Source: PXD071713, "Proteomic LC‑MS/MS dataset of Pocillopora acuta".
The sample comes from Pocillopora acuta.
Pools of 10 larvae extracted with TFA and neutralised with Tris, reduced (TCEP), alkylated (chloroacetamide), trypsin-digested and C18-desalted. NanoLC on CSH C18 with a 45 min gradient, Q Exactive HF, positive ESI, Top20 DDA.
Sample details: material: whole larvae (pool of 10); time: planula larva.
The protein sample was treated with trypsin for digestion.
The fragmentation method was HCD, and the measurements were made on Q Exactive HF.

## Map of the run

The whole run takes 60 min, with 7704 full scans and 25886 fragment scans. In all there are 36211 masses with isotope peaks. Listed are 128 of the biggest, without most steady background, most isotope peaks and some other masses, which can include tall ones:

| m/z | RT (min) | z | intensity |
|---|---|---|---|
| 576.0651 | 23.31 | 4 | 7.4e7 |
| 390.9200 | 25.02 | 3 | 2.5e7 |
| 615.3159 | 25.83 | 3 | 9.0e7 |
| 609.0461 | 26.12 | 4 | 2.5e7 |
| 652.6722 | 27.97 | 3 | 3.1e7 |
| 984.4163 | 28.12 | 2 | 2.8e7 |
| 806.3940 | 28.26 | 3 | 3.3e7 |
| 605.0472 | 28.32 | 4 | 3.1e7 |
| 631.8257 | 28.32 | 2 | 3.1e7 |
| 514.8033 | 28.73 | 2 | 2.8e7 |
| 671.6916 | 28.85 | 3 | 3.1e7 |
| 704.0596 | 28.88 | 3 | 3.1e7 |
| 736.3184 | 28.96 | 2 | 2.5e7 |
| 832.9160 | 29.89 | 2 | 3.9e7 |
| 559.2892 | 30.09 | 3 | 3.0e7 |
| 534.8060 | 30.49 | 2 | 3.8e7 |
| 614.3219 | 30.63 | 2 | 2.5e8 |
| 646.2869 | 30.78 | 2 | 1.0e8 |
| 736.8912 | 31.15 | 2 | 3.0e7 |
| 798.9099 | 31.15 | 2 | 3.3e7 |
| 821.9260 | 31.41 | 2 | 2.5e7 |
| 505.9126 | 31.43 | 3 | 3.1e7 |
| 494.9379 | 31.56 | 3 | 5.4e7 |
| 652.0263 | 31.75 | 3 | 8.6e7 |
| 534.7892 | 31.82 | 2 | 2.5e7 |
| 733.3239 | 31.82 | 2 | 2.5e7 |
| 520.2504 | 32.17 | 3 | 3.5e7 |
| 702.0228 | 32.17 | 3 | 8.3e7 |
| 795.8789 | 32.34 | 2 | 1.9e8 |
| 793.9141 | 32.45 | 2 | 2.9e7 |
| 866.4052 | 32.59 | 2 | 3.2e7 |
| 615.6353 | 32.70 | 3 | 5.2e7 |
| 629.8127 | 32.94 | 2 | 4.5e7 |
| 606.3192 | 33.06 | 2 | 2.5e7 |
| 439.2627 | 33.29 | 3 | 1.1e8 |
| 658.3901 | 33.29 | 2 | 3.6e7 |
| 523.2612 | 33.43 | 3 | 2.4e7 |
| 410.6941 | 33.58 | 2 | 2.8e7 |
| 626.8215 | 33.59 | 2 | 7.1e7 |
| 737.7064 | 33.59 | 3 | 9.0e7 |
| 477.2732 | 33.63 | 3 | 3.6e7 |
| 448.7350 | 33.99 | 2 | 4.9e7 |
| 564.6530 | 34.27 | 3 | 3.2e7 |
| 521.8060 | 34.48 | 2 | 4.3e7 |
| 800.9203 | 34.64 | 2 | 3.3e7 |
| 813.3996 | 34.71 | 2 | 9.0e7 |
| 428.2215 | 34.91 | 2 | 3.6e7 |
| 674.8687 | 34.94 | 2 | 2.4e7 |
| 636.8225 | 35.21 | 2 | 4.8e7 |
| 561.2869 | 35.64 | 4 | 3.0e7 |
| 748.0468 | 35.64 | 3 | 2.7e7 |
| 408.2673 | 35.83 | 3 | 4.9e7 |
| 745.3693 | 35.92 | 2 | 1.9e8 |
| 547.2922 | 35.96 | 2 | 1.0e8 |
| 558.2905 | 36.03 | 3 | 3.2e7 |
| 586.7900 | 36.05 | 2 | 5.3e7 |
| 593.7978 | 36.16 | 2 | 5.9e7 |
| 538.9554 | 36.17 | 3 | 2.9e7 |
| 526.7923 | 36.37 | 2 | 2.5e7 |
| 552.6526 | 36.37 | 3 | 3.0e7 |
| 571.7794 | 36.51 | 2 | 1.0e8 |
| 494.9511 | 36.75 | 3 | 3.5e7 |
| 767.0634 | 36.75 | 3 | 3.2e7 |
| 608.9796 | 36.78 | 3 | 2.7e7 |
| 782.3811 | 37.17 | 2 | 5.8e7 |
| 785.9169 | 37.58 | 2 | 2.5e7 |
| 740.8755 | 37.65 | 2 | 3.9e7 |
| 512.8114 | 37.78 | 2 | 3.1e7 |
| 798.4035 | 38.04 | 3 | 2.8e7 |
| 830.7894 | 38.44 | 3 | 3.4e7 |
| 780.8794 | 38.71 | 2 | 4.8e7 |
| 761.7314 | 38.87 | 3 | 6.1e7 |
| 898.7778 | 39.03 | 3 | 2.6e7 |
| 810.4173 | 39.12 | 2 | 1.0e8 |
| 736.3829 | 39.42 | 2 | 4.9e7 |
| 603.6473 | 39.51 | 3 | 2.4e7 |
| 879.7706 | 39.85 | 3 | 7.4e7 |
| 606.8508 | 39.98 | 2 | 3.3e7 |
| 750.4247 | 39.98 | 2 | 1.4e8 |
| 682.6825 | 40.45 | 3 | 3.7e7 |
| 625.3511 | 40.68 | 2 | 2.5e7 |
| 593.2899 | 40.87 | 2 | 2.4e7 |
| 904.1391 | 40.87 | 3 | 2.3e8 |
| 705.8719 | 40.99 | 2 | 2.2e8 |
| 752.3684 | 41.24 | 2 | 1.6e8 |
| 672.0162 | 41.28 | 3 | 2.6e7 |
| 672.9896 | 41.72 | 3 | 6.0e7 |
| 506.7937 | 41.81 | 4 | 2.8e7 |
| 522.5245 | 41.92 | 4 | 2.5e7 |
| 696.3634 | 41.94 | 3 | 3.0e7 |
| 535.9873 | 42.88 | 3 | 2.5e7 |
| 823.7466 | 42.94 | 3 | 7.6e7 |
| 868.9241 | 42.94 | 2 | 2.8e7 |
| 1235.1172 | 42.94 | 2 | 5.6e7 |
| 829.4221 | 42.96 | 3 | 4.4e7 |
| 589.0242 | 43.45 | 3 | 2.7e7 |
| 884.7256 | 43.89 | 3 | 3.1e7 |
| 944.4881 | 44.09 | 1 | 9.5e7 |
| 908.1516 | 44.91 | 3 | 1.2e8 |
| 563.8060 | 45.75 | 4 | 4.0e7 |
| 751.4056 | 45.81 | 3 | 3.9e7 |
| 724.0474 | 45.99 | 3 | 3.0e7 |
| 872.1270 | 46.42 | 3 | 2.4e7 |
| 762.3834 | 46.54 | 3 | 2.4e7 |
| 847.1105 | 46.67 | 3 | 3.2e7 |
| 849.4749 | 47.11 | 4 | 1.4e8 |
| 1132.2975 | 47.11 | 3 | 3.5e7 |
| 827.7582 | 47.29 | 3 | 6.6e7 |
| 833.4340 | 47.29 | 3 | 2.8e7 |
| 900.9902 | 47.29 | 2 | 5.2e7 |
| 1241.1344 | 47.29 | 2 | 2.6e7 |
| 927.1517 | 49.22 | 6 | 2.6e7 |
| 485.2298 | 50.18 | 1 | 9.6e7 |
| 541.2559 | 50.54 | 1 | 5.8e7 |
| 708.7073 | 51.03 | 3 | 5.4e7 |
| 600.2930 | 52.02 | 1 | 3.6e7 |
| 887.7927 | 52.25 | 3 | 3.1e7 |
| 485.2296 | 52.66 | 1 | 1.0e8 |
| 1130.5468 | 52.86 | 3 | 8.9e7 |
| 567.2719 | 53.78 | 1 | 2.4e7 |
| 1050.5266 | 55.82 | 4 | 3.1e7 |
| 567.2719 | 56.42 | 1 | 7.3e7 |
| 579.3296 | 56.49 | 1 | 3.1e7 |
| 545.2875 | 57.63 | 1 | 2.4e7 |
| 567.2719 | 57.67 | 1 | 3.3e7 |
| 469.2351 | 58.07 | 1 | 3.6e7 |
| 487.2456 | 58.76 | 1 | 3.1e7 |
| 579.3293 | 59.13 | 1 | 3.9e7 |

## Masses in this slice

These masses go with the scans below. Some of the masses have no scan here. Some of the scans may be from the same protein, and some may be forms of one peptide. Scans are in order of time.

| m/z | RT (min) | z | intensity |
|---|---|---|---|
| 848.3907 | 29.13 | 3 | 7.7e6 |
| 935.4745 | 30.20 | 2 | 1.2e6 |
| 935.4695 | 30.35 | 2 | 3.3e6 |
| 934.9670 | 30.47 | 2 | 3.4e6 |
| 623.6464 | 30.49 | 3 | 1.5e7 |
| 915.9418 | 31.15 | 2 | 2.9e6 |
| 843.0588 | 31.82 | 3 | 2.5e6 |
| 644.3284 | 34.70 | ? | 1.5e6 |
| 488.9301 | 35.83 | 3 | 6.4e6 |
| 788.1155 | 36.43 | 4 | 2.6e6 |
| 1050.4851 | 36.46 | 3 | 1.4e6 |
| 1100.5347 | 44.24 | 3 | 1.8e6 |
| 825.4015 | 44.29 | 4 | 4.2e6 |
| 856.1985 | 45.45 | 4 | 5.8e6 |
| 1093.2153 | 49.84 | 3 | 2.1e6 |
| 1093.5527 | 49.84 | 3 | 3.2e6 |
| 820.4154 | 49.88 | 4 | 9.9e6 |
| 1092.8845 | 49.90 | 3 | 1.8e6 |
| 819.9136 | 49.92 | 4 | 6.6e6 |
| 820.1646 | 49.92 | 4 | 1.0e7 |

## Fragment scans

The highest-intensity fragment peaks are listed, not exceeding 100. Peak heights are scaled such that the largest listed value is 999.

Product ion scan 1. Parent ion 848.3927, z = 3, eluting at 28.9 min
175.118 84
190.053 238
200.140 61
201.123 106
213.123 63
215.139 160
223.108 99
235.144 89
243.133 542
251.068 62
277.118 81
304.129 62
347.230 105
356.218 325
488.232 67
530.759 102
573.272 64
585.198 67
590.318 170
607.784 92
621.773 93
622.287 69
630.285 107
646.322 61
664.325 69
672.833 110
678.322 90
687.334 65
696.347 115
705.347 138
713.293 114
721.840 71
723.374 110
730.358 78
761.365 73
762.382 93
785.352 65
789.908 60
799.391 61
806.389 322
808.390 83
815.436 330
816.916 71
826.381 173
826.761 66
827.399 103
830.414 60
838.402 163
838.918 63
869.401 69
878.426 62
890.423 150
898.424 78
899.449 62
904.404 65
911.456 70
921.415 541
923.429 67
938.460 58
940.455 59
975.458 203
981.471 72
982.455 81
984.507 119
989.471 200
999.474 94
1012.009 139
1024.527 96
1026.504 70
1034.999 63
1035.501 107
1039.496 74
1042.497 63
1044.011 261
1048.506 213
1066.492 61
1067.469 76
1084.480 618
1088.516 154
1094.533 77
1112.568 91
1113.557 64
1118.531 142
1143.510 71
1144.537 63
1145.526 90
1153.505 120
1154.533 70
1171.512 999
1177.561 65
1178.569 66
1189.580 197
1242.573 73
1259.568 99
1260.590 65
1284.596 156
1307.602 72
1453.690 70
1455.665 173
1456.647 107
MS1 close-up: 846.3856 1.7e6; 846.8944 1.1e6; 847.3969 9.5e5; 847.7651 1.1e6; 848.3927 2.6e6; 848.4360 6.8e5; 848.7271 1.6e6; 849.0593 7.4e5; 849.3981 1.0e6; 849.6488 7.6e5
Putative IDs:
#1 (+42.01)-M(+15.99)EEHKIYVGNLSYDTDNESLK (0.99)
Peak annotations: b1 (190.05) | internal LS (201.12) | y3 (347.23) | b9^2 (573.27) | b4 (585.20) | y5 (590.32) | b10-NH3^2 (621.77) | b10^2 (630.29) | b11-NH3^2 (678.32) | y6-H2O (687.33) | y6 (705.35) | b5 (713.29) | b12-NH3^2 (721.84) | b12^2 (730.36) | b6-CH4SO (762.38) | y7 (806.39) | b6 (826.38) | b14^2 (869.40) | y8-NH3 (904.40) | y8 (921.42) | y18-H2O^2 (1039.50) | y18^2 (1048.51) | y9-NH3 (1067.47) | y9 (1084.48) | b8 (1088.52) | b9 (1145.53) | y10-H2O (1153.51) | y10 (1171.51) | y20^2 (1177.56) | b10 (1259.57) | y11 (1284.60) | y13 (1455.67)

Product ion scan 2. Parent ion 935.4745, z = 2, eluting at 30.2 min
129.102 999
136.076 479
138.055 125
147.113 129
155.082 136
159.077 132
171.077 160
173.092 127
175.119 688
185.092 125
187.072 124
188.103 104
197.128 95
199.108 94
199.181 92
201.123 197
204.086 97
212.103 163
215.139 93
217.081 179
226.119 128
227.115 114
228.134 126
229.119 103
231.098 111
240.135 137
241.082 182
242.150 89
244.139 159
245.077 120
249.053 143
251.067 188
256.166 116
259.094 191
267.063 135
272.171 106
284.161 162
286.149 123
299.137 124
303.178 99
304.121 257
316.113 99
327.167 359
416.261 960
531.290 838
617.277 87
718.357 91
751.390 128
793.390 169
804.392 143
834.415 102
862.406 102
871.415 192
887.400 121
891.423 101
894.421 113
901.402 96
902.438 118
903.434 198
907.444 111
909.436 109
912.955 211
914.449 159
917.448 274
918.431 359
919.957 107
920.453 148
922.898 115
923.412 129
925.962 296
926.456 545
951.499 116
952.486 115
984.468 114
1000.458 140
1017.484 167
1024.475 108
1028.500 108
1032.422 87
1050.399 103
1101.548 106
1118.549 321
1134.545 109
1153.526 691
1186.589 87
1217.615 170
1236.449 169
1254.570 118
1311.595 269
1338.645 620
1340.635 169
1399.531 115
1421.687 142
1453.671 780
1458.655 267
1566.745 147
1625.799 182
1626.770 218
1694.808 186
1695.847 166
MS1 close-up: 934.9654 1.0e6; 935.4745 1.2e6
Putative IDs:
#1 SRGFGFVTVNSADDIQR picked at isotope +1 (0.99)
Peak annotations: y1 (175.12) | b2-NH3 (227.12) | b2 (244.14) | y2-NH3 (286.15) | y2 (303.18) | y3 (416.26) | y4 (531.29) | b7 (751.39) | y7 (804.39) | b8-H2O (834.42) | y8-NH3 (901.40) | y8 (918.43) | p-H2O^2 (925.96) | p-NH3^2 (926.46) | b9 (951.50) | y9-NH3 (1000.46) | y9 (1017.48) | y10 (1118.55) | y11 (1217.62) | b13 (1338.65) | y13 (1421.69) | b14 (1453.67) | b15 (1566.75) | y15 (1625.80) | b16 (1694.81)

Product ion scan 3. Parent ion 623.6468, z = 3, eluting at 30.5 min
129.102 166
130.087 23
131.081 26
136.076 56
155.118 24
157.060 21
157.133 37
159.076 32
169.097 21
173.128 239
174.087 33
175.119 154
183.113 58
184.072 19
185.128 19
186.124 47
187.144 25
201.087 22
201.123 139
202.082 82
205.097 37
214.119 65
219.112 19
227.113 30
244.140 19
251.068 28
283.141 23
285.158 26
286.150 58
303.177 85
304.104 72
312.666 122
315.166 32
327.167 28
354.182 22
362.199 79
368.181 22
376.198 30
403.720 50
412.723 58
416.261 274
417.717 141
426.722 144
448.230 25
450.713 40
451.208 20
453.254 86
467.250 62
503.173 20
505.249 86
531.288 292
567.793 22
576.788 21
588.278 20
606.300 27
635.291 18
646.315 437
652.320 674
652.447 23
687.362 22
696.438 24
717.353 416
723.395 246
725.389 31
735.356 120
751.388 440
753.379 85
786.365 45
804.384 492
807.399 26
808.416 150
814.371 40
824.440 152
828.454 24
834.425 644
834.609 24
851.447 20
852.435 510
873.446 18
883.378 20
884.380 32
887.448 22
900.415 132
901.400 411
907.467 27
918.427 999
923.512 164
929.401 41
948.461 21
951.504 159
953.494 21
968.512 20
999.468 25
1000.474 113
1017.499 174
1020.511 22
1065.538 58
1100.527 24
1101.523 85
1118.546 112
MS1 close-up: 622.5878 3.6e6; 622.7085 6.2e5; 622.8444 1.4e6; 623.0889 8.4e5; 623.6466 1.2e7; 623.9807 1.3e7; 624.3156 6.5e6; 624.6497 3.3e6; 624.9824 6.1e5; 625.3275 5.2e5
Putative IDs:
#1 SRGFGFVTVNSADDIQR (0.99)
Peak annotations: internal SA-CO (131.08) | internal SA (159.08) | internal VT-CO (173.13) | internal NS-CO (174.09) | y1 (175.12) | internal VT-H2O (183.11) | internal NS-H2O (184.07) | internal VN-CO (186.12) | internal VT (201.12) | internal NS (202.08) | internal GF (205.10) | internal VN (214.12) | b2-NH3 (227.11) | b2 (244.14) | y2-NH3 (286.15) | y2 (303.18) | internal TVN (315.17) | b7^2 (376.20) | y3 (416.26) | b8-H2O^2 (417.72) | b8^2 (426.72) | b4 (448.23) | y8-H2O^2 (450.71) | y8-NH3^2 (451.21) | b9-H2O^2 (467.25) | b5 (505.25) | y4 (531.29) | b11-H2O^2 (567.79) | b11^2 (576.79) | b6-NH3 (635.29) | y5 (646.32) | b6 (652.32) | y6 (717.35) | a7 (723.40) | b7 (751.39) | y7 (804.38) | a8 (824.44) | b8-H2O (834.43) | b8 (852.44) | y8-H2O (900.42) | y8-NH3 (901.40) | y8 (918.43) | a9 (923.51) | b9 (951.50) | y9-NH3 (1000.47) | y9 (1017.50) | b10 (1065.54) | y10-H2O (1100.53) | y10-NH3 (1101.52) | y10 (1118.55)

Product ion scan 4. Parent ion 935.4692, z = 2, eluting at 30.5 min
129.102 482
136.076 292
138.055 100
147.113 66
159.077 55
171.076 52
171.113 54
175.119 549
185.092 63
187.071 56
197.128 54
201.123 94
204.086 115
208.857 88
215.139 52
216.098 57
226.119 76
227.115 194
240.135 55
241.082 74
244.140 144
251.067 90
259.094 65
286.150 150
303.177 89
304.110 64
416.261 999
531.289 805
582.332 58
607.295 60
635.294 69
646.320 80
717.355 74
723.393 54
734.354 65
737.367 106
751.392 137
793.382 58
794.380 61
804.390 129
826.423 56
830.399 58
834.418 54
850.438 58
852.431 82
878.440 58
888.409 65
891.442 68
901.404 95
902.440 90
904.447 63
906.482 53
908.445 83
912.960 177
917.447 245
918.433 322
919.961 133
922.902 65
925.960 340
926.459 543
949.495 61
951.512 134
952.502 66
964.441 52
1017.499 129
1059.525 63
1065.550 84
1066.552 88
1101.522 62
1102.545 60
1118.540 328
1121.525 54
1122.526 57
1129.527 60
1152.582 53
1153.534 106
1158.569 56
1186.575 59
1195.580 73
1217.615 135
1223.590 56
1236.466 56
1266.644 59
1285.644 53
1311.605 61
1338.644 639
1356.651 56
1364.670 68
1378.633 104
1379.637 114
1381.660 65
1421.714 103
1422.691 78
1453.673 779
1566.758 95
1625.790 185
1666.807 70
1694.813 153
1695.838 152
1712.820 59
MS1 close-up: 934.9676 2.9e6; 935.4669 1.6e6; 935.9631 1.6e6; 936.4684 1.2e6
Putative IDs:
#1 SRGFGFVTVNSADDIQR picked at isotope +1 (0.99)
Peak annotations: internal SA (159.08) | y1 (175.12) | internal AD (187.07) | internal VT (201.12) | b2-NH3 (227.12) | b2 (244.14) | y2-NH3 (286.15) | y2 (303.18) | y3 (416.26) | y4 (531.29) | b6-NH3 (635.29) | y5 (646.32) | y6 (717.36) | a7 (723.39) | b7-NH3 (734.35) | b7 (751.39) | y7 (804.39) | b8-H2O (834.42) | b8 (852.43) | y16^2 (891.44) | y8-NH3 (901.40) | y8 (918.43) | p-H2O^2 (925.96) | p-NH3^2 (926.46) | b9 (951.51) | y9 (1017.50) | b10 (1065.55) | b10 iso1 (1066.55) | y10-NH3 (1101.52) | y10 (1118.54) | b11 (1152.58) | y11 (1217.62) | b13 (1338.64) | y12 (1364.67) | y13 (1421.71) | b14 (1453.67) | b15 (1566.76) | y15 (1625.79) | b16 (1694.81)

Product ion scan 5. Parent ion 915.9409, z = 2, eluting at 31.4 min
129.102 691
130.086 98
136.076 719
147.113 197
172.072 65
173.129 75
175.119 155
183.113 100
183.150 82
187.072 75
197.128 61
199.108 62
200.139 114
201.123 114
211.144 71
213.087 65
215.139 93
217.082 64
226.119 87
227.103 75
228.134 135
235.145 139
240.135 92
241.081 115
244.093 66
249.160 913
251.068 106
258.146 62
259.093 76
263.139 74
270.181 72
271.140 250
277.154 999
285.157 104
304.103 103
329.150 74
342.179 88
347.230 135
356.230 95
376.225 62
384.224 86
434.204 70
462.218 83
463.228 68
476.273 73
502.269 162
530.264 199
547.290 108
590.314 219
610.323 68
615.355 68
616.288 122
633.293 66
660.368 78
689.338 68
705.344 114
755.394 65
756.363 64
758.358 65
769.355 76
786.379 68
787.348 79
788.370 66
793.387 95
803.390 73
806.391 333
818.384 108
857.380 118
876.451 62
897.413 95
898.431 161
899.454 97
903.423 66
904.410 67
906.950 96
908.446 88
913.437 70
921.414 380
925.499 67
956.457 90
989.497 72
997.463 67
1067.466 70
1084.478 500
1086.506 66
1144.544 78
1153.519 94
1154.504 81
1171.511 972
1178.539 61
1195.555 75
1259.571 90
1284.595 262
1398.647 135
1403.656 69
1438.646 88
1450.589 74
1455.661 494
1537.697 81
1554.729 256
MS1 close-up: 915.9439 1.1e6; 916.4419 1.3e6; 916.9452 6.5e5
Compared with scan 1, the neutral mass is about 712.29 Da lighter. Recurring here: scan 1's y5, y6, y7, y8, y9, y10, y11 and y13. Shifted by that mass: that scan's b8 to 376.23 (b3 here), b10 to 547.29 (b5 here).
Putative IDs:
#1 IYVGNLSYDTDNESLK (0.99)
Peak annotations: y1-H2O (129.10) | y1-NH3 (130.09) | imm(Y) (136.08) | y1 (147.11) | internal GN (172.07) | internal LS-CO (173.13) | internal LS-H2O (183.11) | internal NL-CO (200.14) | internal LS (201.12) | internal DT (217.08) | internal NL (228.13) | internal YV-CO (235.15) | internal NE (244.09) | a2 (249.16) | internal YV (263.14) | internal VGN (271.14) | b2 (277.15) | internal GNL (285.16) | y3 (347.23) | b3 (376.23) | internal VGNL (384.22) | internal YVGN (434.20) | y4 (476.27) | b5-NH3 (530.26) | b5 (547.29) | y5 (590.31) | b6 (660.37) | y6 (705.34) | y14-NH3^2 (769.36) | y7-H2O (788.37) | y7 (806.39) | y8 (921.41) | y9-NH3 (1067.47) | y9 (1084.48) | y10 (1171.51) | y11 (1284.60) | y12 (1398.65) | y13-NH3 (1438.65) | y13 (1455.66) | y14-NH3 (1537.70) | y14 (1554.73)

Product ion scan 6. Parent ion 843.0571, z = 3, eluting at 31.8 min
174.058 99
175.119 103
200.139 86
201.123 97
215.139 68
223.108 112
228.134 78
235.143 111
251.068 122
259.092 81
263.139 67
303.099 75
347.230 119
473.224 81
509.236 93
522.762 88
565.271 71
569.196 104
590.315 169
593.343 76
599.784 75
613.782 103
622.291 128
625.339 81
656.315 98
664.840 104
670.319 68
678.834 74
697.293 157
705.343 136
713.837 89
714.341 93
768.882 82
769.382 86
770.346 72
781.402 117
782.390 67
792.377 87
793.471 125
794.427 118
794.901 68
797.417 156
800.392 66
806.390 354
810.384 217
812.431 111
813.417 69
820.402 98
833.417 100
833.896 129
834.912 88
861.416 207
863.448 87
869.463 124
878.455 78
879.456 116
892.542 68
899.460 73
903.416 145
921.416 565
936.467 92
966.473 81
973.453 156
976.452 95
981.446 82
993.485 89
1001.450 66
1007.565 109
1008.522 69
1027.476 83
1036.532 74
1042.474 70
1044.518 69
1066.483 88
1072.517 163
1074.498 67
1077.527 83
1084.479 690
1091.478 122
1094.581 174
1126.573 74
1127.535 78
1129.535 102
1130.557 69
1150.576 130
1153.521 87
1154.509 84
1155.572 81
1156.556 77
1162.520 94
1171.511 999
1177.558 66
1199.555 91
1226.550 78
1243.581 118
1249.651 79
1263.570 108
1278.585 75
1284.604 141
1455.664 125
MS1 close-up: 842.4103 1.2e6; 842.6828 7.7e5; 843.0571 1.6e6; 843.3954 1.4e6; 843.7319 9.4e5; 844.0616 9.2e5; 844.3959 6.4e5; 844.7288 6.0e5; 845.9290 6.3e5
Against scan 1, this peptide measures about 16.01 Da lighter. The peaks in common include that scan's y6, y7, y8, y9, y10, y11, y13 and y20^2. Moved by the same mass: scan 1's b4 to 569.20, b5 to 697.29, b6 to 810.38, b8 to 1072.52, b9 to 1129.54.
Putative IDs:
#1 (+42.01)-MEEHKIYVGNLSYDTDNESLK (0.99)
Peak annotations: b1 (174.06) | internal NL-CO (200.14) | internal LS (201.12) | internal NL (228.13) | internal YV-CO (235.14) | internal EE (259.09) | internal YV (263.14) | b2 (303.10) | y3 (347.23) | b9^2 (565.27) | b4 (569.20) | y5 (590.32) | b10-NH3^2 (613.78) | b10^2 (622.29) | b11-NH3^2 (670.32) | b11^2 (678.83) | b5 (697.29) | y6 (705.34) | b12-NH3^2 (713.84) | b12-NH3^2 iso1 (714.34) | a6 (782.39) | b6-H2O (792.38) | y7 (806.39) | b6 (810.38) | y8-H2O (903.42) | y8 (921.42) | b7 (973.45) | a8 (1044.52) | y9-H2O (1066.48) | b8 (1072.52) | y9 (1084.48) | b9 (1129.54) | y10 (1171.51) | y20^2 (1177.56) | b10-NH3 (1226.55) | b10 (1243.58) | y11 (1284.60) | y13 (1455.66)

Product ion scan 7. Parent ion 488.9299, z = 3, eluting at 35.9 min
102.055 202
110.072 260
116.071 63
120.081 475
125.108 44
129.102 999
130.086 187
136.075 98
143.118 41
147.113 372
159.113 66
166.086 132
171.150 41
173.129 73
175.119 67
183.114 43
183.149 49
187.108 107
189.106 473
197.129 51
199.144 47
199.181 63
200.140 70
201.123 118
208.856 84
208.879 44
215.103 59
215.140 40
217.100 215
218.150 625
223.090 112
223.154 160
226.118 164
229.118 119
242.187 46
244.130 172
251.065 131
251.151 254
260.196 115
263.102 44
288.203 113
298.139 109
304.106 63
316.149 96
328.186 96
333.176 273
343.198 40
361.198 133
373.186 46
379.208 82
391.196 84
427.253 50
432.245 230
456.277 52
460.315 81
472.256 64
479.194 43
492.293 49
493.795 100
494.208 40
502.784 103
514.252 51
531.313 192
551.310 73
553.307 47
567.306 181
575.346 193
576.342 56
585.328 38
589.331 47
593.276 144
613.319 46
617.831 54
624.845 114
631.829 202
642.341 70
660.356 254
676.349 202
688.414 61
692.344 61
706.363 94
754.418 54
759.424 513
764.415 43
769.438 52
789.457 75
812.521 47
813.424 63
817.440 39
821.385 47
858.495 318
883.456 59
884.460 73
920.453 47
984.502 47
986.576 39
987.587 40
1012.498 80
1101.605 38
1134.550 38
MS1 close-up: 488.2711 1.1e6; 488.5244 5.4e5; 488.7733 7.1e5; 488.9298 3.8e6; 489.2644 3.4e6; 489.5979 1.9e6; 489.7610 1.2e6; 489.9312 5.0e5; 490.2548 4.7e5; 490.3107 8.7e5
Putative IDs:
#1 ICFDKVVEVVDAK (0.90)
Peak annotations: imm(E) (102.06) | imm(F) (120.08) | y1-H2O (129.10) | y1-NH3 (130.09) | y1 (147.11) | internal VV-CO (171.15) | internal VD-CO (187.11) | a2 (189.11) | internal VV (199.14) | y2-H2O (200.14) | y2-NH3 (201.12) | internal VD (215.10) | b2 (217.10) | y2 (218.15) | internal VE (229.12) | internal DK (244.13) | internal FD (263.10) | y3-NH3 (316.15) | internal VVE (328.19) | y3 (333.18) | internal DKV (343.20) | internal FDK (391.20) | internal VVEV (427.25) | y4 (432.25) | b4 (479.19) | y9^2 (493.80) | internal CFDK (494.21) | y5 (531.31) | y10^2 (551.31) | y11^2 (624.85) | y6-H2O (642.34) | y6 (660.36) | y12^2 (676.35) | b6 (706.36) | y7 (759.42) | y8 (858.50) | y10 (1101.61)

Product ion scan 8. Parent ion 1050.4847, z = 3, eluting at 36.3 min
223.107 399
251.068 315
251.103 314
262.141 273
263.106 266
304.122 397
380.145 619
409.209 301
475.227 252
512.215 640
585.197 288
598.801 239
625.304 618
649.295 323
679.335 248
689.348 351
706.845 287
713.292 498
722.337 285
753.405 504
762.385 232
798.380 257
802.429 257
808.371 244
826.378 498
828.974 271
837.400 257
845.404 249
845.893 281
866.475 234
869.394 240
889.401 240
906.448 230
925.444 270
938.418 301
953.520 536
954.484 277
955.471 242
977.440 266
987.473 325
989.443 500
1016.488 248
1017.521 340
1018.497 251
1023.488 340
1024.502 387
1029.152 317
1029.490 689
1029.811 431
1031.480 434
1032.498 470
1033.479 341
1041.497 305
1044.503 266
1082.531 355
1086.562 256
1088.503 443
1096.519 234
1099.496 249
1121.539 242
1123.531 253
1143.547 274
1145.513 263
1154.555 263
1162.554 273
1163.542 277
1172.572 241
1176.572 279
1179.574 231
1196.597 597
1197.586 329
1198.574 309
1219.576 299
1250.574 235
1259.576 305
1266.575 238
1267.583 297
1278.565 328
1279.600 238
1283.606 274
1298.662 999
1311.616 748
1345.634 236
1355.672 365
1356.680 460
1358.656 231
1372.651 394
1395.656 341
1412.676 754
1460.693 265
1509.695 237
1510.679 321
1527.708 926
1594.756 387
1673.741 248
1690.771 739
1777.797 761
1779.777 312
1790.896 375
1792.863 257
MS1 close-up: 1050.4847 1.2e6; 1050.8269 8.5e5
Compared with scan 1, this peptide measures about 606.28 Da heavier. The peaks in common include that scan's b4, b5, b6, b8, b9, b10 and b14^2. Shifted by that mass: that scan's y3 to 953.52 (y8 here), y5 to 1196.60 (y10 here), y6 to 1311.62 (y11 here), y7 to 1412.68 (y12 here), y8 to 1527.71 (y13 here).
Putative IDs:
#1 [+42.0106]-M[+15.9949]EEHKIYVGNLSYDTDNESLKICFDK (0.85)
Peak annotations: internal SY-CO (223.11) | internal SY (251.10) | y2 (262.14) | internal YDT (380.15) | y3 (409.21) | y4 (512.22) | b4 (585.20) | y10^2 (598.80) | y5 (625.30) | b5-CH4SO (649.30) | y12^2 (706.85) | b5 (713.29) | y6 (753.41) | a6 (798.38) | b6-H2O (808.37) | b6 (826.38) | y14^2 (845.89) | y7 (866.48) | b14^2 (869.39) | y15^2 (889.40) | b7-CH4SO (925.44) | y8 (953.52) | b16^2 (977.44) | y25^3 (987.47) | b7 (989.44) | p-CH4SO^3 (1029.15) | p-CH4SO^3 iso1 (1029.49) | y18^2 (1031.48) | p-H2O^3 (1044.50) | b8 (1088.50) | b9 (1145.51) | y20^2 (1162.55) | y10-NH3 (1179.57) | y10 (1196.60) | b10 (1259.58) | y11 (1311.62) | b11 (1372.65) | y12-NH3 (1395.66) | y12 (1412.68) | y13-H2O (1509.70) | y13-NH3 (1510.68) | y13 (1527.71) | y14-NH3 (1673.74) | y14 (1690.77) | y15 (1777.80)

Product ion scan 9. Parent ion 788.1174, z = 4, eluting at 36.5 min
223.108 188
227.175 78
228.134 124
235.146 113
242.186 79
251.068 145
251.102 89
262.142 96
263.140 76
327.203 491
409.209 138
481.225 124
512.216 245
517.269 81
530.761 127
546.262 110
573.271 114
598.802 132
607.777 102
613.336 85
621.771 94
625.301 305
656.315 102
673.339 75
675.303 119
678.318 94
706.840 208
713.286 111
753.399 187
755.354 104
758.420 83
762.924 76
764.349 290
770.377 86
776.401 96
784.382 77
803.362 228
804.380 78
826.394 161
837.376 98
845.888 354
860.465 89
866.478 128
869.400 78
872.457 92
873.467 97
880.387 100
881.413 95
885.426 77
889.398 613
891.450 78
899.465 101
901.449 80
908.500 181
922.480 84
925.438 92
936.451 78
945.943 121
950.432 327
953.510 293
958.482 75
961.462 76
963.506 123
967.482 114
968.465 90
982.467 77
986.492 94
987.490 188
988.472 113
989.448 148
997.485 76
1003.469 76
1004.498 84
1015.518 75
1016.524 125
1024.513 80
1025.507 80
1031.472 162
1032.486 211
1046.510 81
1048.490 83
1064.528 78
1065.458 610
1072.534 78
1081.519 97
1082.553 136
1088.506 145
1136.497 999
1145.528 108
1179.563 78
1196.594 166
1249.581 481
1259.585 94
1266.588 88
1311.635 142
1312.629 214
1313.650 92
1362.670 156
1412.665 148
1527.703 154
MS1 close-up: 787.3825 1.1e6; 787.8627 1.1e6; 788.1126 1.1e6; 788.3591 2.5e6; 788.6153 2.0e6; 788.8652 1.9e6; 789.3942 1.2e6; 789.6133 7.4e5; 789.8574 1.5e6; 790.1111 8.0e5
Same neutral mass as scan 8, at another charge and at about the same time. The peaks in common include scan 8's y11, y12, y12^2, y13, y14^2, y15^2, y18^2 and y25^3.
Putative IDs:
#1 [+42.0106]-M[+15.9949]EEHKIYVGNLSYDTDNESLKICFDK (0.65)
#2 M[+15.9949]EEHK[+42.0106]IYVGNLSYDTDNESLKICFDK (0.25)
Localization is not certain.
Peak annotations, taking the likeliest candidate: internal SY-CO (223.11) | internal NL (228.13) | internal YV-CO (235.15) | internal KI (242.19) | internal SY (251.10) | y2 (262.14) | internal YV (263.14) | y3 (409.21) | y4 (512.22) | b9^2 (573.27) | y10^2 (598.80) | b10-NH3^2 (621.77) | y5 (625.30) | y11^2 (656.32) | b11-NH3^2 (678.32) | y12^2 (706.84) | b5 (713.29) | y6 (753.40) | y13-H2O^2 (755.35) | y13^2 (764.35) | b13-NH3^2 (803.36) | y14-NH3^2 (837.38) | y14^2 (845.89) | y7 (866.48) | b14^2 (869.40) | y15-H2O^2 (880.39) | y15^2 (889.40) | y23^3 (901.45) | b7-CH4SO (925.44) | y16^2 (945.94) | y8 (953.51) | y25^3 (987.49) | b7 (989.45) | b8-CH4SO (1024.51) | b8-CH4SO iso1 (1025.51) | y18^2 (1031.47) | y9-H2O (1064.53) | y9 (1082.55) | b8 (1088.51) | b9 (1145.53) | y10-NH3 (1179.56) | y10 (1196.59) | b10 (1259.59) | y11 (1311.64) | y11 iso1 (1312.63) | y12 (1412.67) | y13 (1527.70)

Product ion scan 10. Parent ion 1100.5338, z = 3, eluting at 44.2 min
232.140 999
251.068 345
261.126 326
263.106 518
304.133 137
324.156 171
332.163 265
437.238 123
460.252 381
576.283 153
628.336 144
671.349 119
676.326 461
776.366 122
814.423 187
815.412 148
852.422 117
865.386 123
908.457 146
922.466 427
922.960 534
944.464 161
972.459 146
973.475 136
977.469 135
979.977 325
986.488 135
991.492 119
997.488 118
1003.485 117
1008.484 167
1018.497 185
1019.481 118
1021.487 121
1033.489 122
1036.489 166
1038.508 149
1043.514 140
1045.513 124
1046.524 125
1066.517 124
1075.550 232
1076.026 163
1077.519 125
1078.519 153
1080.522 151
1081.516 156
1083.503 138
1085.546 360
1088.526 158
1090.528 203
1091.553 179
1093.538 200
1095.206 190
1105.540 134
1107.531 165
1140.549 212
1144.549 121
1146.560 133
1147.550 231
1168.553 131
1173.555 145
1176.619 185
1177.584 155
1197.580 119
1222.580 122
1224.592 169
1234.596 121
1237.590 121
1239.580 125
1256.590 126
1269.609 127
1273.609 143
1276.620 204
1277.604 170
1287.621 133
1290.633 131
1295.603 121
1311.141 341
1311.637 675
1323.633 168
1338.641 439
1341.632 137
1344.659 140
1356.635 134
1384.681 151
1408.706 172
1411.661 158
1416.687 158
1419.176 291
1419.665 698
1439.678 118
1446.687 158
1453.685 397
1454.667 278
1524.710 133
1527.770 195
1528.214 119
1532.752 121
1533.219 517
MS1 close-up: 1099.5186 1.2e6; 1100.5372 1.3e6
Putative IDs:
#1 SRGFGFVTVNSADDIQRAVEELNDTDLDGR picked at isotope +3 (0.90)
Peak annotations: y2 (232.14) | y4 (460.25) | y6 (676.33) | b8 (852.42) | y16^2 (922.47) | y16^2 iso1 (922.96) | y17^2 (979.98) | y9 (1018.50) | b20-H2O^2 (1066.52) | b20^2 (1075.55) | p-H2O^3 (1093.54) | y20-H2O^2 (1107.53) | y21^2 (1173.56) | y23^2 (1273.61) | b24^2 (1311.14) | b24^2 iso1 (1311.64) | b13 (1338.64) | y26-NH3^2 (1416.69) | b26^2 (1419.18) | y13 (1446.69) | b14 (1453.69) | b28-NH3^2 (1524.71) | b28^2 (1533.22)

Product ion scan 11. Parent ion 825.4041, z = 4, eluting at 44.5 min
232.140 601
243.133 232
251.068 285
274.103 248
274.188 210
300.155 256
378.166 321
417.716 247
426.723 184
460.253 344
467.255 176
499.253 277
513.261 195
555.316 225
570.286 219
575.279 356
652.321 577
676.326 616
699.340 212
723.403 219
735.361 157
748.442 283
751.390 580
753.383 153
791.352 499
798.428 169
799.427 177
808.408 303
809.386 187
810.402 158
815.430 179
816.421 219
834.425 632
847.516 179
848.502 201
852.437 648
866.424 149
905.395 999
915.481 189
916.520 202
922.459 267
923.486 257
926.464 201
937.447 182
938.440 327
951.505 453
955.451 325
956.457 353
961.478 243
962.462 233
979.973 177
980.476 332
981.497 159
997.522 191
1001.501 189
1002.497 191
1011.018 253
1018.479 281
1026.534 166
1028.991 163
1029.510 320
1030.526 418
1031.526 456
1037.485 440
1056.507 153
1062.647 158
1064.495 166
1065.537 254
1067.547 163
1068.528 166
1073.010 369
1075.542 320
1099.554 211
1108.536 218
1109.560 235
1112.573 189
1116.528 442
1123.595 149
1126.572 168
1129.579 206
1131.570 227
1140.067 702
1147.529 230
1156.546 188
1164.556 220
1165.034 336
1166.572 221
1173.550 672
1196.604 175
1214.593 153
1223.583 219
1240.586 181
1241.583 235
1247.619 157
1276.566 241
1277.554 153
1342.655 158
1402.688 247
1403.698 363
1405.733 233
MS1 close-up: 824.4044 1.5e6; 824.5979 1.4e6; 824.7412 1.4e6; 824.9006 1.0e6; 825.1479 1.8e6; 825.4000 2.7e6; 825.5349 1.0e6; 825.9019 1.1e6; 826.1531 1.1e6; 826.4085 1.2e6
Putative IDs:
#1 SRGFGFVTVNSADDIQRAVEELNDTDLDGR picked at isotope +2 (0.99)
Peak annotations: y2 (232.14) | internal EL (243.13) | internal SAD (274.10) | internal AVE (300.16) | b8-H2O^2 (417.72) | b8^2 (426.72) | y4 (460.25) | b9-H2O^2 (467.26) | y5 (575.28) | b6 (652.32) | y6 (676.33) | b7 (751.39) | y7 (791.35) | b8-H2O (834.43) | b8 (852.44) | y8 (905.40) | y16^2 (922.46) | b9 (951.51) | b18^2 (961.48) | y17^2 (979.97) | y17^2 iso1 (980.48) | b19-NH3^2 (1002.50) | b19^2 (1011.02) | y9 (1018.48) | y18-NH3^2 (1028.99) | y18^2 (1037.49) | y19-NH3^2 (1064.50) | b10 (1065.54) | y19^2 (1073.01) | b20^2 (1075.54) | y20^2 (1116.53) | b21^2 (1140.07) | y10 (1147.53) | y21-H2O^2 (1164.56) | y21-NH3^2 (1165.03) | y21^2 (1173.55) | b22^2 (1196.60) | y11 (1276.57)

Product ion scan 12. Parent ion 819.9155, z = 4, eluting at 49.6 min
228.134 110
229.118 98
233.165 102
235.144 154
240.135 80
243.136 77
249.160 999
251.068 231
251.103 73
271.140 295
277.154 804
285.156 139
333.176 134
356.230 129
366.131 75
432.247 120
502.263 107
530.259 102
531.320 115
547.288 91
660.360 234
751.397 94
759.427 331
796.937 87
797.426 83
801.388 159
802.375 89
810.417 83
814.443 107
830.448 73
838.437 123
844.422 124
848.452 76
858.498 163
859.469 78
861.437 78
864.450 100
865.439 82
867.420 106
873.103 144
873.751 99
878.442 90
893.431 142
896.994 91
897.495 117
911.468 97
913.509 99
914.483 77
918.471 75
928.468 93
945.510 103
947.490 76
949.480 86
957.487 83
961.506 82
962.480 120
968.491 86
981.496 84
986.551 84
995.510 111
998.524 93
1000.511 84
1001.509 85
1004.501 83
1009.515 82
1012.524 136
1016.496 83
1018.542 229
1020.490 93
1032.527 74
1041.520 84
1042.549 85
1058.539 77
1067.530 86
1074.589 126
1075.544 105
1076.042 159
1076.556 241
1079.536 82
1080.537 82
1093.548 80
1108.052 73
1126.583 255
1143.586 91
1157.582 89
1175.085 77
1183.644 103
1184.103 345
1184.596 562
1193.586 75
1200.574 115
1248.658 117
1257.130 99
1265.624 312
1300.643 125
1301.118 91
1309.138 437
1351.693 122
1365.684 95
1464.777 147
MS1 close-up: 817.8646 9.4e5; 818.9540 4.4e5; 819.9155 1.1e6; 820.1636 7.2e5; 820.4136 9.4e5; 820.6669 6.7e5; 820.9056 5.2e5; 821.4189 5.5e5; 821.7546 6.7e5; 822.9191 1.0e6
Against scan 5, this peptide measures about 1445.77 Da heavier. Recurring here: scan 5's b2, b5 and b6.
Putative IDs:
#1 IYVGNLSYDTDNESLKICFDKVVEVVDAK (0.90)
Peak annotations: internal NL (228.13) | internal VE (229.12) | a2 (249.16) | internal SY (251.10) | internal VGN (271.14) | b2 (277.15) | internal GNL (285.16) | y3 (333.18) | internal SYD (366.13) | y4 (432.25) | b5-NH3 (530.26) | y5 (531.32) | b5 (547.29) | b6 (660.36) | y20^3 (751.40) | y7 (759.43) | y14^2 (796.94) | y8 (858.50) | b23^3 (873.10) | b8-NH3 (893.43) | y16^2 (896.99) | y16^2 iso1 (897.50) | y17^2 (961.51) | y18-H2O^2 (1009.52) | y18^2 (1018.54) | b27^3 (1020.49) | y19-NH3^2 (1067.53) | y19^2 (1076.04) | y20^2 (1126.58) | y21-H2O^2 (1175.09) | y21^2 (1184.10) | y21^2 iso1 (1184.60) | y22-NH3^2 (1257.13) | y22^2 (1265.62) | b23-NH3^2 (1300.64) | b23^2 (1309.14) | y12 (1351.69) | y24^2 (1365.68) | y13 (1464.78)

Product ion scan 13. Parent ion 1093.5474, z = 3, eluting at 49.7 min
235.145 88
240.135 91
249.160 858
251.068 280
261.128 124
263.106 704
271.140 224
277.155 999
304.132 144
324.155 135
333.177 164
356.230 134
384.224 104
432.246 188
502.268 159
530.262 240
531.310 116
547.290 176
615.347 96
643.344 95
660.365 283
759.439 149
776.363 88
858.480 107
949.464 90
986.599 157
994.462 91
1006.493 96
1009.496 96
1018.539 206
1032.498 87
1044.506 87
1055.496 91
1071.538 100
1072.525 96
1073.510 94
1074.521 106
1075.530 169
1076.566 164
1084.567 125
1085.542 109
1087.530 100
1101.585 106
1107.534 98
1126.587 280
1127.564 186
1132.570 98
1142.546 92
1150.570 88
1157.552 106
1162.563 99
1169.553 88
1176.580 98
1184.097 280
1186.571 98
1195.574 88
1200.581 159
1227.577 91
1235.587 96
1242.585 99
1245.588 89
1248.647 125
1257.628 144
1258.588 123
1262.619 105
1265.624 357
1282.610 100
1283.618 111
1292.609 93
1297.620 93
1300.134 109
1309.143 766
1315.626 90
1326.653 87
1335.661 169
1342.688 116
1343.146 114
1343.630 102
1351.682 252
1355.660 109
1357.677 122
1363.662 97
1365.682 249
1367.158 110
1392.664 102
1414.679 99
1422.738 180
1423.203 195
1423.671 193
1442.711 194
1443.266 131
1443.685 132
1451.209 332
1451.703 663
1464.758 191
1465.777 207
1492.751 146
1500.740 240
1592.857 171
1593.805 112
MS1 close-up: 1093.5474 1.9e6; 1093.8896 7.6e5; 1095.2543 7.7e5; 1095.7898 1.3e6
Putative IDs:
#1 IYVGNLSYDTDNESLKICFDKVVEVVDAK picked at isotope +2 (0.90)
Peak annotations: a2 (249.16) | internal VGN (271.14) | b2 (277.16) | y3 (333.18) | internal VGNL (384.22) | y4 (432.25) | b5-NH3 (530.26) | y5 (531.31) | b5 (547.29) | b6-NH3 (643.34) | b6 (660.37) | y7 (759.44) | y8 (858.48) | y9 (986.60) | y18^2 (1018.54) | y10-NH3 (1084.57) | y20^2 (1126.59) | y21^2 (1184.10) | y22^2 (1265.62) | b23-H2O^2 (1300.13) | b23^2 (1309.14) | y12 (1351.68) | y24^2 (1365.68) | b25-NH3^2 (1414.68) | b25^2 (1423.20) | y26-NH3^2 (1442.71) | y26^2 (1451.21) | y26^2 iso1 (1451.70) | y13 (1464.76) | y27^2 (1500.74) | y14 (1592.86)

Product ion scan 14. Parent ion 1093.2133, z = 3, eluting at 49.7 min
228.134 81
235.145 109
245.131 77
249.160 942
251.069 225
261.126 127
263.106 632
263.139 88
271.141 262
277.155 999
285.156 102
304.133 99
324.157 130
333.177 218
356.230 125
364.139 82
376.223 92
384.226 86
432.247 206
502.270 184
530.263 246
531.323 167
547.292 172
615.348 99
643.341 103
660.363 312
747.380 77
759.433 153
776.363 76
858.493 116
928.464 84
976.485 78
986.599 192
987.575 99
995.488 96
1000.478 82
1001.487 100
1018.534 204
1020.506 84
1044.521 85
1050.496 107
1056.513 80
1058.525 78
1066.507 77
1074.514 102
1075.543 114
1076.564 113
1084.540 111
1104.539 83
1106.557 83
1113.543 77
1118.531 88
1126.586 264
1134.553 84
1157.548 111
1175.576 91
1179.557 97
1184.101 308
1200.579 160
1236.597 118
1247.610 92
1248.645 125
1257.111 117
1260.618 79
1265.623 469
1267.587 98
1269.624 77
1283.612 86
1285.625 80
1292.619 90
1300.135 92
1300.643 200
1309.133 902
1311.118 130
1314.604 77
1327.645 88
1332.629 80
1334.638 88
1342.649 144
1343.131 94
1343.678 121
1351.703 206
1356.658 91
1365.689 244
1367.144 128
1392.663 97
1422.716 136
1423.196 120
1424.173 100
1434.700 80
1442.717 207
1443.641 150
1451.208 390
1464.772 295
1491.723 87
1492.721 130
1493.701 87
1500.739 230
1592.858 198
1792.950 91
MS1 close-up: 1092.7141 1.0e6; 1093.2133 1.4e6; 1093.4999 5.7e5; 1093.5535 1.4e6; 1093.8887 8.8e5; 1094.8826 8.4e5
Putative IDs:
#1 IYVGNLSYDTDNESLKICFDKVVEVVDAK picked at isotope +1 (0.90)
Peak annotations: internal NL (228.13) | internal YV-CO (235.15) | a2 (249.16) | internal YV (263.14) | internal VGN (271.14) | b2 (277.16) | internal GNL (285.16) | y3 (333.18) | b3 (376.22) | internal VGNL (384.23) | y4 (432.25) | b5-NH3 (530.26) | y5 (531.32) | b5 (547.29) | b6-NH3 (643.34) | b6 (660.36) | y7 (759.43) | y8 (858.49) | y9 (986.60) | y18^2 (1018.53) | y20^2 (1126.59) | y21-NH3^2 (1175.58) | y21^2 (1184.10) | y22-NH3^2 (1257.11) | y22^2 (1265.62) | b23-H2O^2 (1300.14) | b23-NH3^2 (1300.64) | b23^2 (1309.13) | y12 (1351.70) | y24-H2O^2 (1356.66) | y24^2 (1365.69) | y25^2 (1422.72) | b25^2 (1423.20) | y26-NH3^2 (1442.72) | y26^2 (1451.21) | y13 (1464.77) | y27-H2O^2 (1491.72) | y27^2 (1500.74) | y14 (1592.86)

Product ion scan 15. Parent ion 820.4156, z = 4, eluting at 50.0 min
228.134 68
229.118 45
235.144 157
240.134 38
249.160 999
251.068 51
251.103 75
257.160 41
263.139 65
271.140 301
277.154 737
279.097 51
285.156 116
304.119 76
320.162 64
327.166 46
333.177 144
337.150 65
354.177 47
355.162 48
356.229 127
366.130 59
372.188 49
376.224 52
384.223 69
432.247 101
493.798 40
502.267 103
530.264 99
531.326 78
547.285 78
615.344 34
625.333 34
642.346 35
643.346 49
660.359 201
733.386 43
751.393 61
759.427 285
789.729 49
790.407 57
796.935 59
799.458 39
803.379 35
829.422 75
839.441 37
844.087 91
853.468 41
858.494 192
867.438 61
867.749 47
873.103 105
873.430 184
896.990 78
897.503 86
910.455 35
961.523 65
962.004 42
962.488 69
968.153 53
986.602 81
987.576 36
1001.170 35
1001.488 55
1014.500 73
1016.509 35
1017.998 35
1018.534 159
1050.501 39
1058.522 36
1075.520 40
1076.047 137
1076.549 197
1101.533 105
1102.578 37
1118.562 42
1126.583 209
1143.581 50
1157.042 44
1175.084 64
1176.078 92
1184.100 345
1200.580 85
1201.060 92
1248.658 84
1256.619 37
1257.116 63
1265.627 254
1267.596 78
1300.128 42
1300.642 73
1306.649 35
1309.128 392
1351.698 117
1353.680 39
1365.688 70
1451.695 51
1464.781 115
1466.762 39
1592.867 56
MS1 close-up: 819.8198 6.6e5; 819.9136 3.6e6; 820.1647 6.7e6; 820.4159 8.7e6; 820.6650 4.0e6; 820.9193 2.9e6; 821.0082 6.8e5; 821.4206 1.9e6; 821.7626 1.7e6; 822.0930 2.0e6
Putative IDs:
#1 IYVGNLSYDTDNESLKICFDKVVEVVDAK picked at isotope +2 (0.90)
Peak annotations: internal NL (228.13) | internal VE (229.12) | internal YV-CO (235.14) | a2 (249.16) | internal SY (251.10) | y5-H2O^2 (257.16) | internal YV (263.14) | internal VGN (271.14) | b2 (277.15) | internal YD (279.10) | internal GNL (285.16) | internal YVG (320.16) | y3 (333.18) | internal SYD (366.13) | internal GNLS (372.19) | b3 (376.22) | internal VGNL (384.22) | y4 (432.25) | y9^2 (493.80) | b5-NH3 (530.26) | b5 (547.29) | y6-H2O (642.35) | b6-NH3 (643.35) | b6 (660.36) | y20^3 (751.39) | y7 (759.43) | y21^3 (789.73) | y14^2 (796.94) | y22^3 (844.09) | y15^2 (853.47) | y8 (858.49) | b23^3 (873.10) | b23^3 iso1 (873.43) | y16^2 (896.99) | b8 (910.46) | y17^2 (961.52) | y9 (986.60) | y18^2 (1018.53) | y19^2 (1076.05) | y19^2 iso1 (1076.55) | y20^2 (1126.58) | y21-H2O^2 (1175.08) | y21^2 (1184.10) | b21-H2O^2 (1201.06) | y22-H2O^2 (1256.62) | y22-NH3^2 (1257.12) | y22^2 (1265.63) | b23-H2O^2 (1300.13) | b23-NH3^2 (1300.64) | b23^2 (1309.13) | y12 (1351.70) | y24^2 (1365.69) | y13 (1464.78) | y14 (1592.87)

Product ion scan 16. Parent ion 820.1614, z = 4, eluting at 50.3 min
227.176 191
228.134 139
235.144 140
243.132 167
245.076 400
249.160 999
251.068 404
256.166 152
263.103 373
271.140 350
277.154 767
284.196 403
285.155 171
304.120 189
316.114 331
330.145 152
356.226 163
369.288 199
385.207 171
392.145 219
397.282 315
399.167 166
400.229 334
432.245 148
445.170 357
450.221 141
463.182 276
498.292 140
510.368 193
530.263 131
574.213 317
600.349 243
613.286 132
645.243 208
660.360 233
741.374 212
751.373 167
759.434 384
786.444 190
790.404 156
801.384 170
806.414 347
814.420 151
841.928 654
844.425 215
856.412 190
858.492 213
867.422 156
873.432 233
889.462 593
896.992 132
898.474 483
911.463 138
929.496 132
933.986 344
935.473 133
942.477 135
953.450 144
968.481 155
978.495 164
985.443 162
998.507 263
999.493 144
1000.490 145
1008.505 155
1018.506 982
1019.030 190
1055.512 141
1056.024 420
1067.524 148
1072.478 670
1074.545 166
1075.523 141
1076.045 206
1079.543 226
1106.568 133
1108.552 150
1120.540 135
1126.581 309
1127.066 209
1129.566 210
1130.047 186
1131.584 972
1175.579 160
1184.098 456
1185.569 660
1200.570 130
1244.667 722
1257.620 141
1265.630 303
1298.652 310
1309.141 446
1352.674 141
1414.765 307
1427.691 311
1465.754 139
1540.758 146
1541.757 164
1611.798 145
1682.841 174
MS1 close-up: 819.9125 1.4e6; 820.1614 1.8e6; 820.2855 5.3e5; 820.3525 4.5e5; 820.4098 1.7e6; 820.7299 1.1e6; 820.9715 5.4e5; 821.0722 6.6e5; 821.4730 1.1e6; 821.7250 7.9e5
Putative IDs:
#1 IYVGNLSYDTDNESLKICFDKVVEVVDAK picked at isotope +1 (0.45)
#2 IYVGN[+0.9840]LSYDTDNESLKICFDKVVEVVDAK (0.40)
Deamidation and a 13C precursor both add about 1 Da.
Peak annotations, taking the likeliest candidate: a2 (249.16) | internal VGN (271.14) | b2 (277.15) | internal GNL (285.16) | internal VVDA (385.21) | y4 (432.25) | b5-NH3 (530.26) | b6 (660.36) | y20^3 (751.37) | y7 (759.43) | y8 (858.49) | y16^2 (896.99) | y19-NH3^2 (1067.52) | y19^2 (1076.05) | b10-H2O (1108.55) | y20^2 (1126.58) | y21-NH3^2 (1175.58) | y21^2 (1184.10) | y22^2 (1265.63) | b23^2 (1309.14)

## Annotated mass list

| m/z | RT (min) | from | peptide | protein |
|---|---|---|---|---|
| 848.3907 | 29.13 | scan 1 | (+42.01)-M(+15.99)EEHKIYVGNLSYDTDNESLK | RRM domain-containing protein (A0AAU9WMA7) |
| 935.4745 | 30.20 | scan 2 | SRGFGFVTVNSADDIQR picked at isotope +1 | RRM domain-containing protein (A0AAU9WMA7) |
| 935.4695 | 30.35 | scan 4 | SRGFGFVTVNSADDIQR picked at isotope +1 | RRM domain-containing protein (A0AAU9WMA7) |
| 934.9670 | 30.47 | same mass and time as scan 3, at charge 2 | SRGFGFVTVNSADDIQR | RRM domain-containing protein (A0AAU9WMA7) |
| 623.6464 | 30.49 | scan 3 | SRGFGFVTVNSADDIQR | RRM domain-containing protein (A0AAU9WMA7) |
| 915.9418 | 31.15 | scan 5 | IYVGNLSYDTDNESLK | RRM domain-containing protein (A0AAU9WMA7) |
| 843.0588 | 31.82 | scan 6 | (+42.01)-MEEHKIYVGNLSYDTDNESLK | RRM domain-containing protein (A0AAU9WMA7) |
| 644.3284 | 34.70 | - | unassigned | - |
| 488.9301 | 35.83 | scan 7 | ICFDKVVEVVDAK | RRM domain-containing protein (A0AAU9WMA7) |
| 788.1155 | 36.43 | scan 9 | [+42.0106]-M[+15.9949]EEHKIYVGNLSYDTDNESLKICFDK (site uncertain) | RRM domain-containing protein (A0AAU9WMA7) |
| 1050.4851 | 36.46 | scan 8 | [+42.0106]-M[+15.9949]EEHKIYVGNLSYDTDNESLKICFDK | RRM domain-containing protein (A0AAU9WMA7) |
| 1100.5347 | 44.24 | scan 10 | SRGFGFVTVNSADDIQRAVEELNDTDLDGR picked at isotope +3 | RRM domain-containing protein (A0AAU9WMA7) |
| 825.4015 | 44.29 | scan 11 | SRGFGFVTVNSADDIQRAVEELNDTDLDGR picked at isotope +2 | RRM domain-containing protein (A0AAU9WMA7) |
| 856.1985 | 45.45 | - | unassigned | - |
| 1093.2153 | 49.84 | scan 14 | IYVGNLSYDTDNESLKICFDKVVEVVDAK picked at isotope +1 | RRM domain-containing protein (A0AAU9WMA7) |
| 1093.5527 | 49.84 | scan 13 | IYVGNLSYDTDNESLKICFDKVVEVVDAK picked at isotope +2 | RRM domain-containing protein (A0AAU9WMA7) |
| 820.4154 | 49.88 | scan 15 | IYVGNLSYDTDNESLKICFDKVVEVVDAK picked at isotope +2 | RRM domain-containing protein (A0AAU9WMA7) |
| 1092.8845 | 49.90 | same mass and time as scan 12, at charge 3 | IYVGNLSYDTDNESLKICFDKVVEVVDAK | RRM domain-containing protein (A0AAU9WMA7) |
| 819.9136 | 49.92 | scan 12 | IYVGNLSYDTDNESLKICFDKVVEVVDAK | RRM domain-containing protein (A0AAU9WMA7) |
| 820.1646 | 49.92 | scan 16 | IYVGNLSYDTDNESLKICFDKVVEVVDAK picked at isotope +1 (uncertain) | RRM domain-containing protein (A0AAU9WMA7) |

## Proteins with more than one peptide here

- Scans 1, 2, 3, 4, 5, 6, 7, 8, 9, 10, 11, 12, 13, 14, 15 and 16: 7 peptides of RRM domain-containing protein (PMEA_00007368, A0AAU9WMA7, Pocillopora meandrina). These scans cover residues 1-34 and 45-74 of its 166 residues.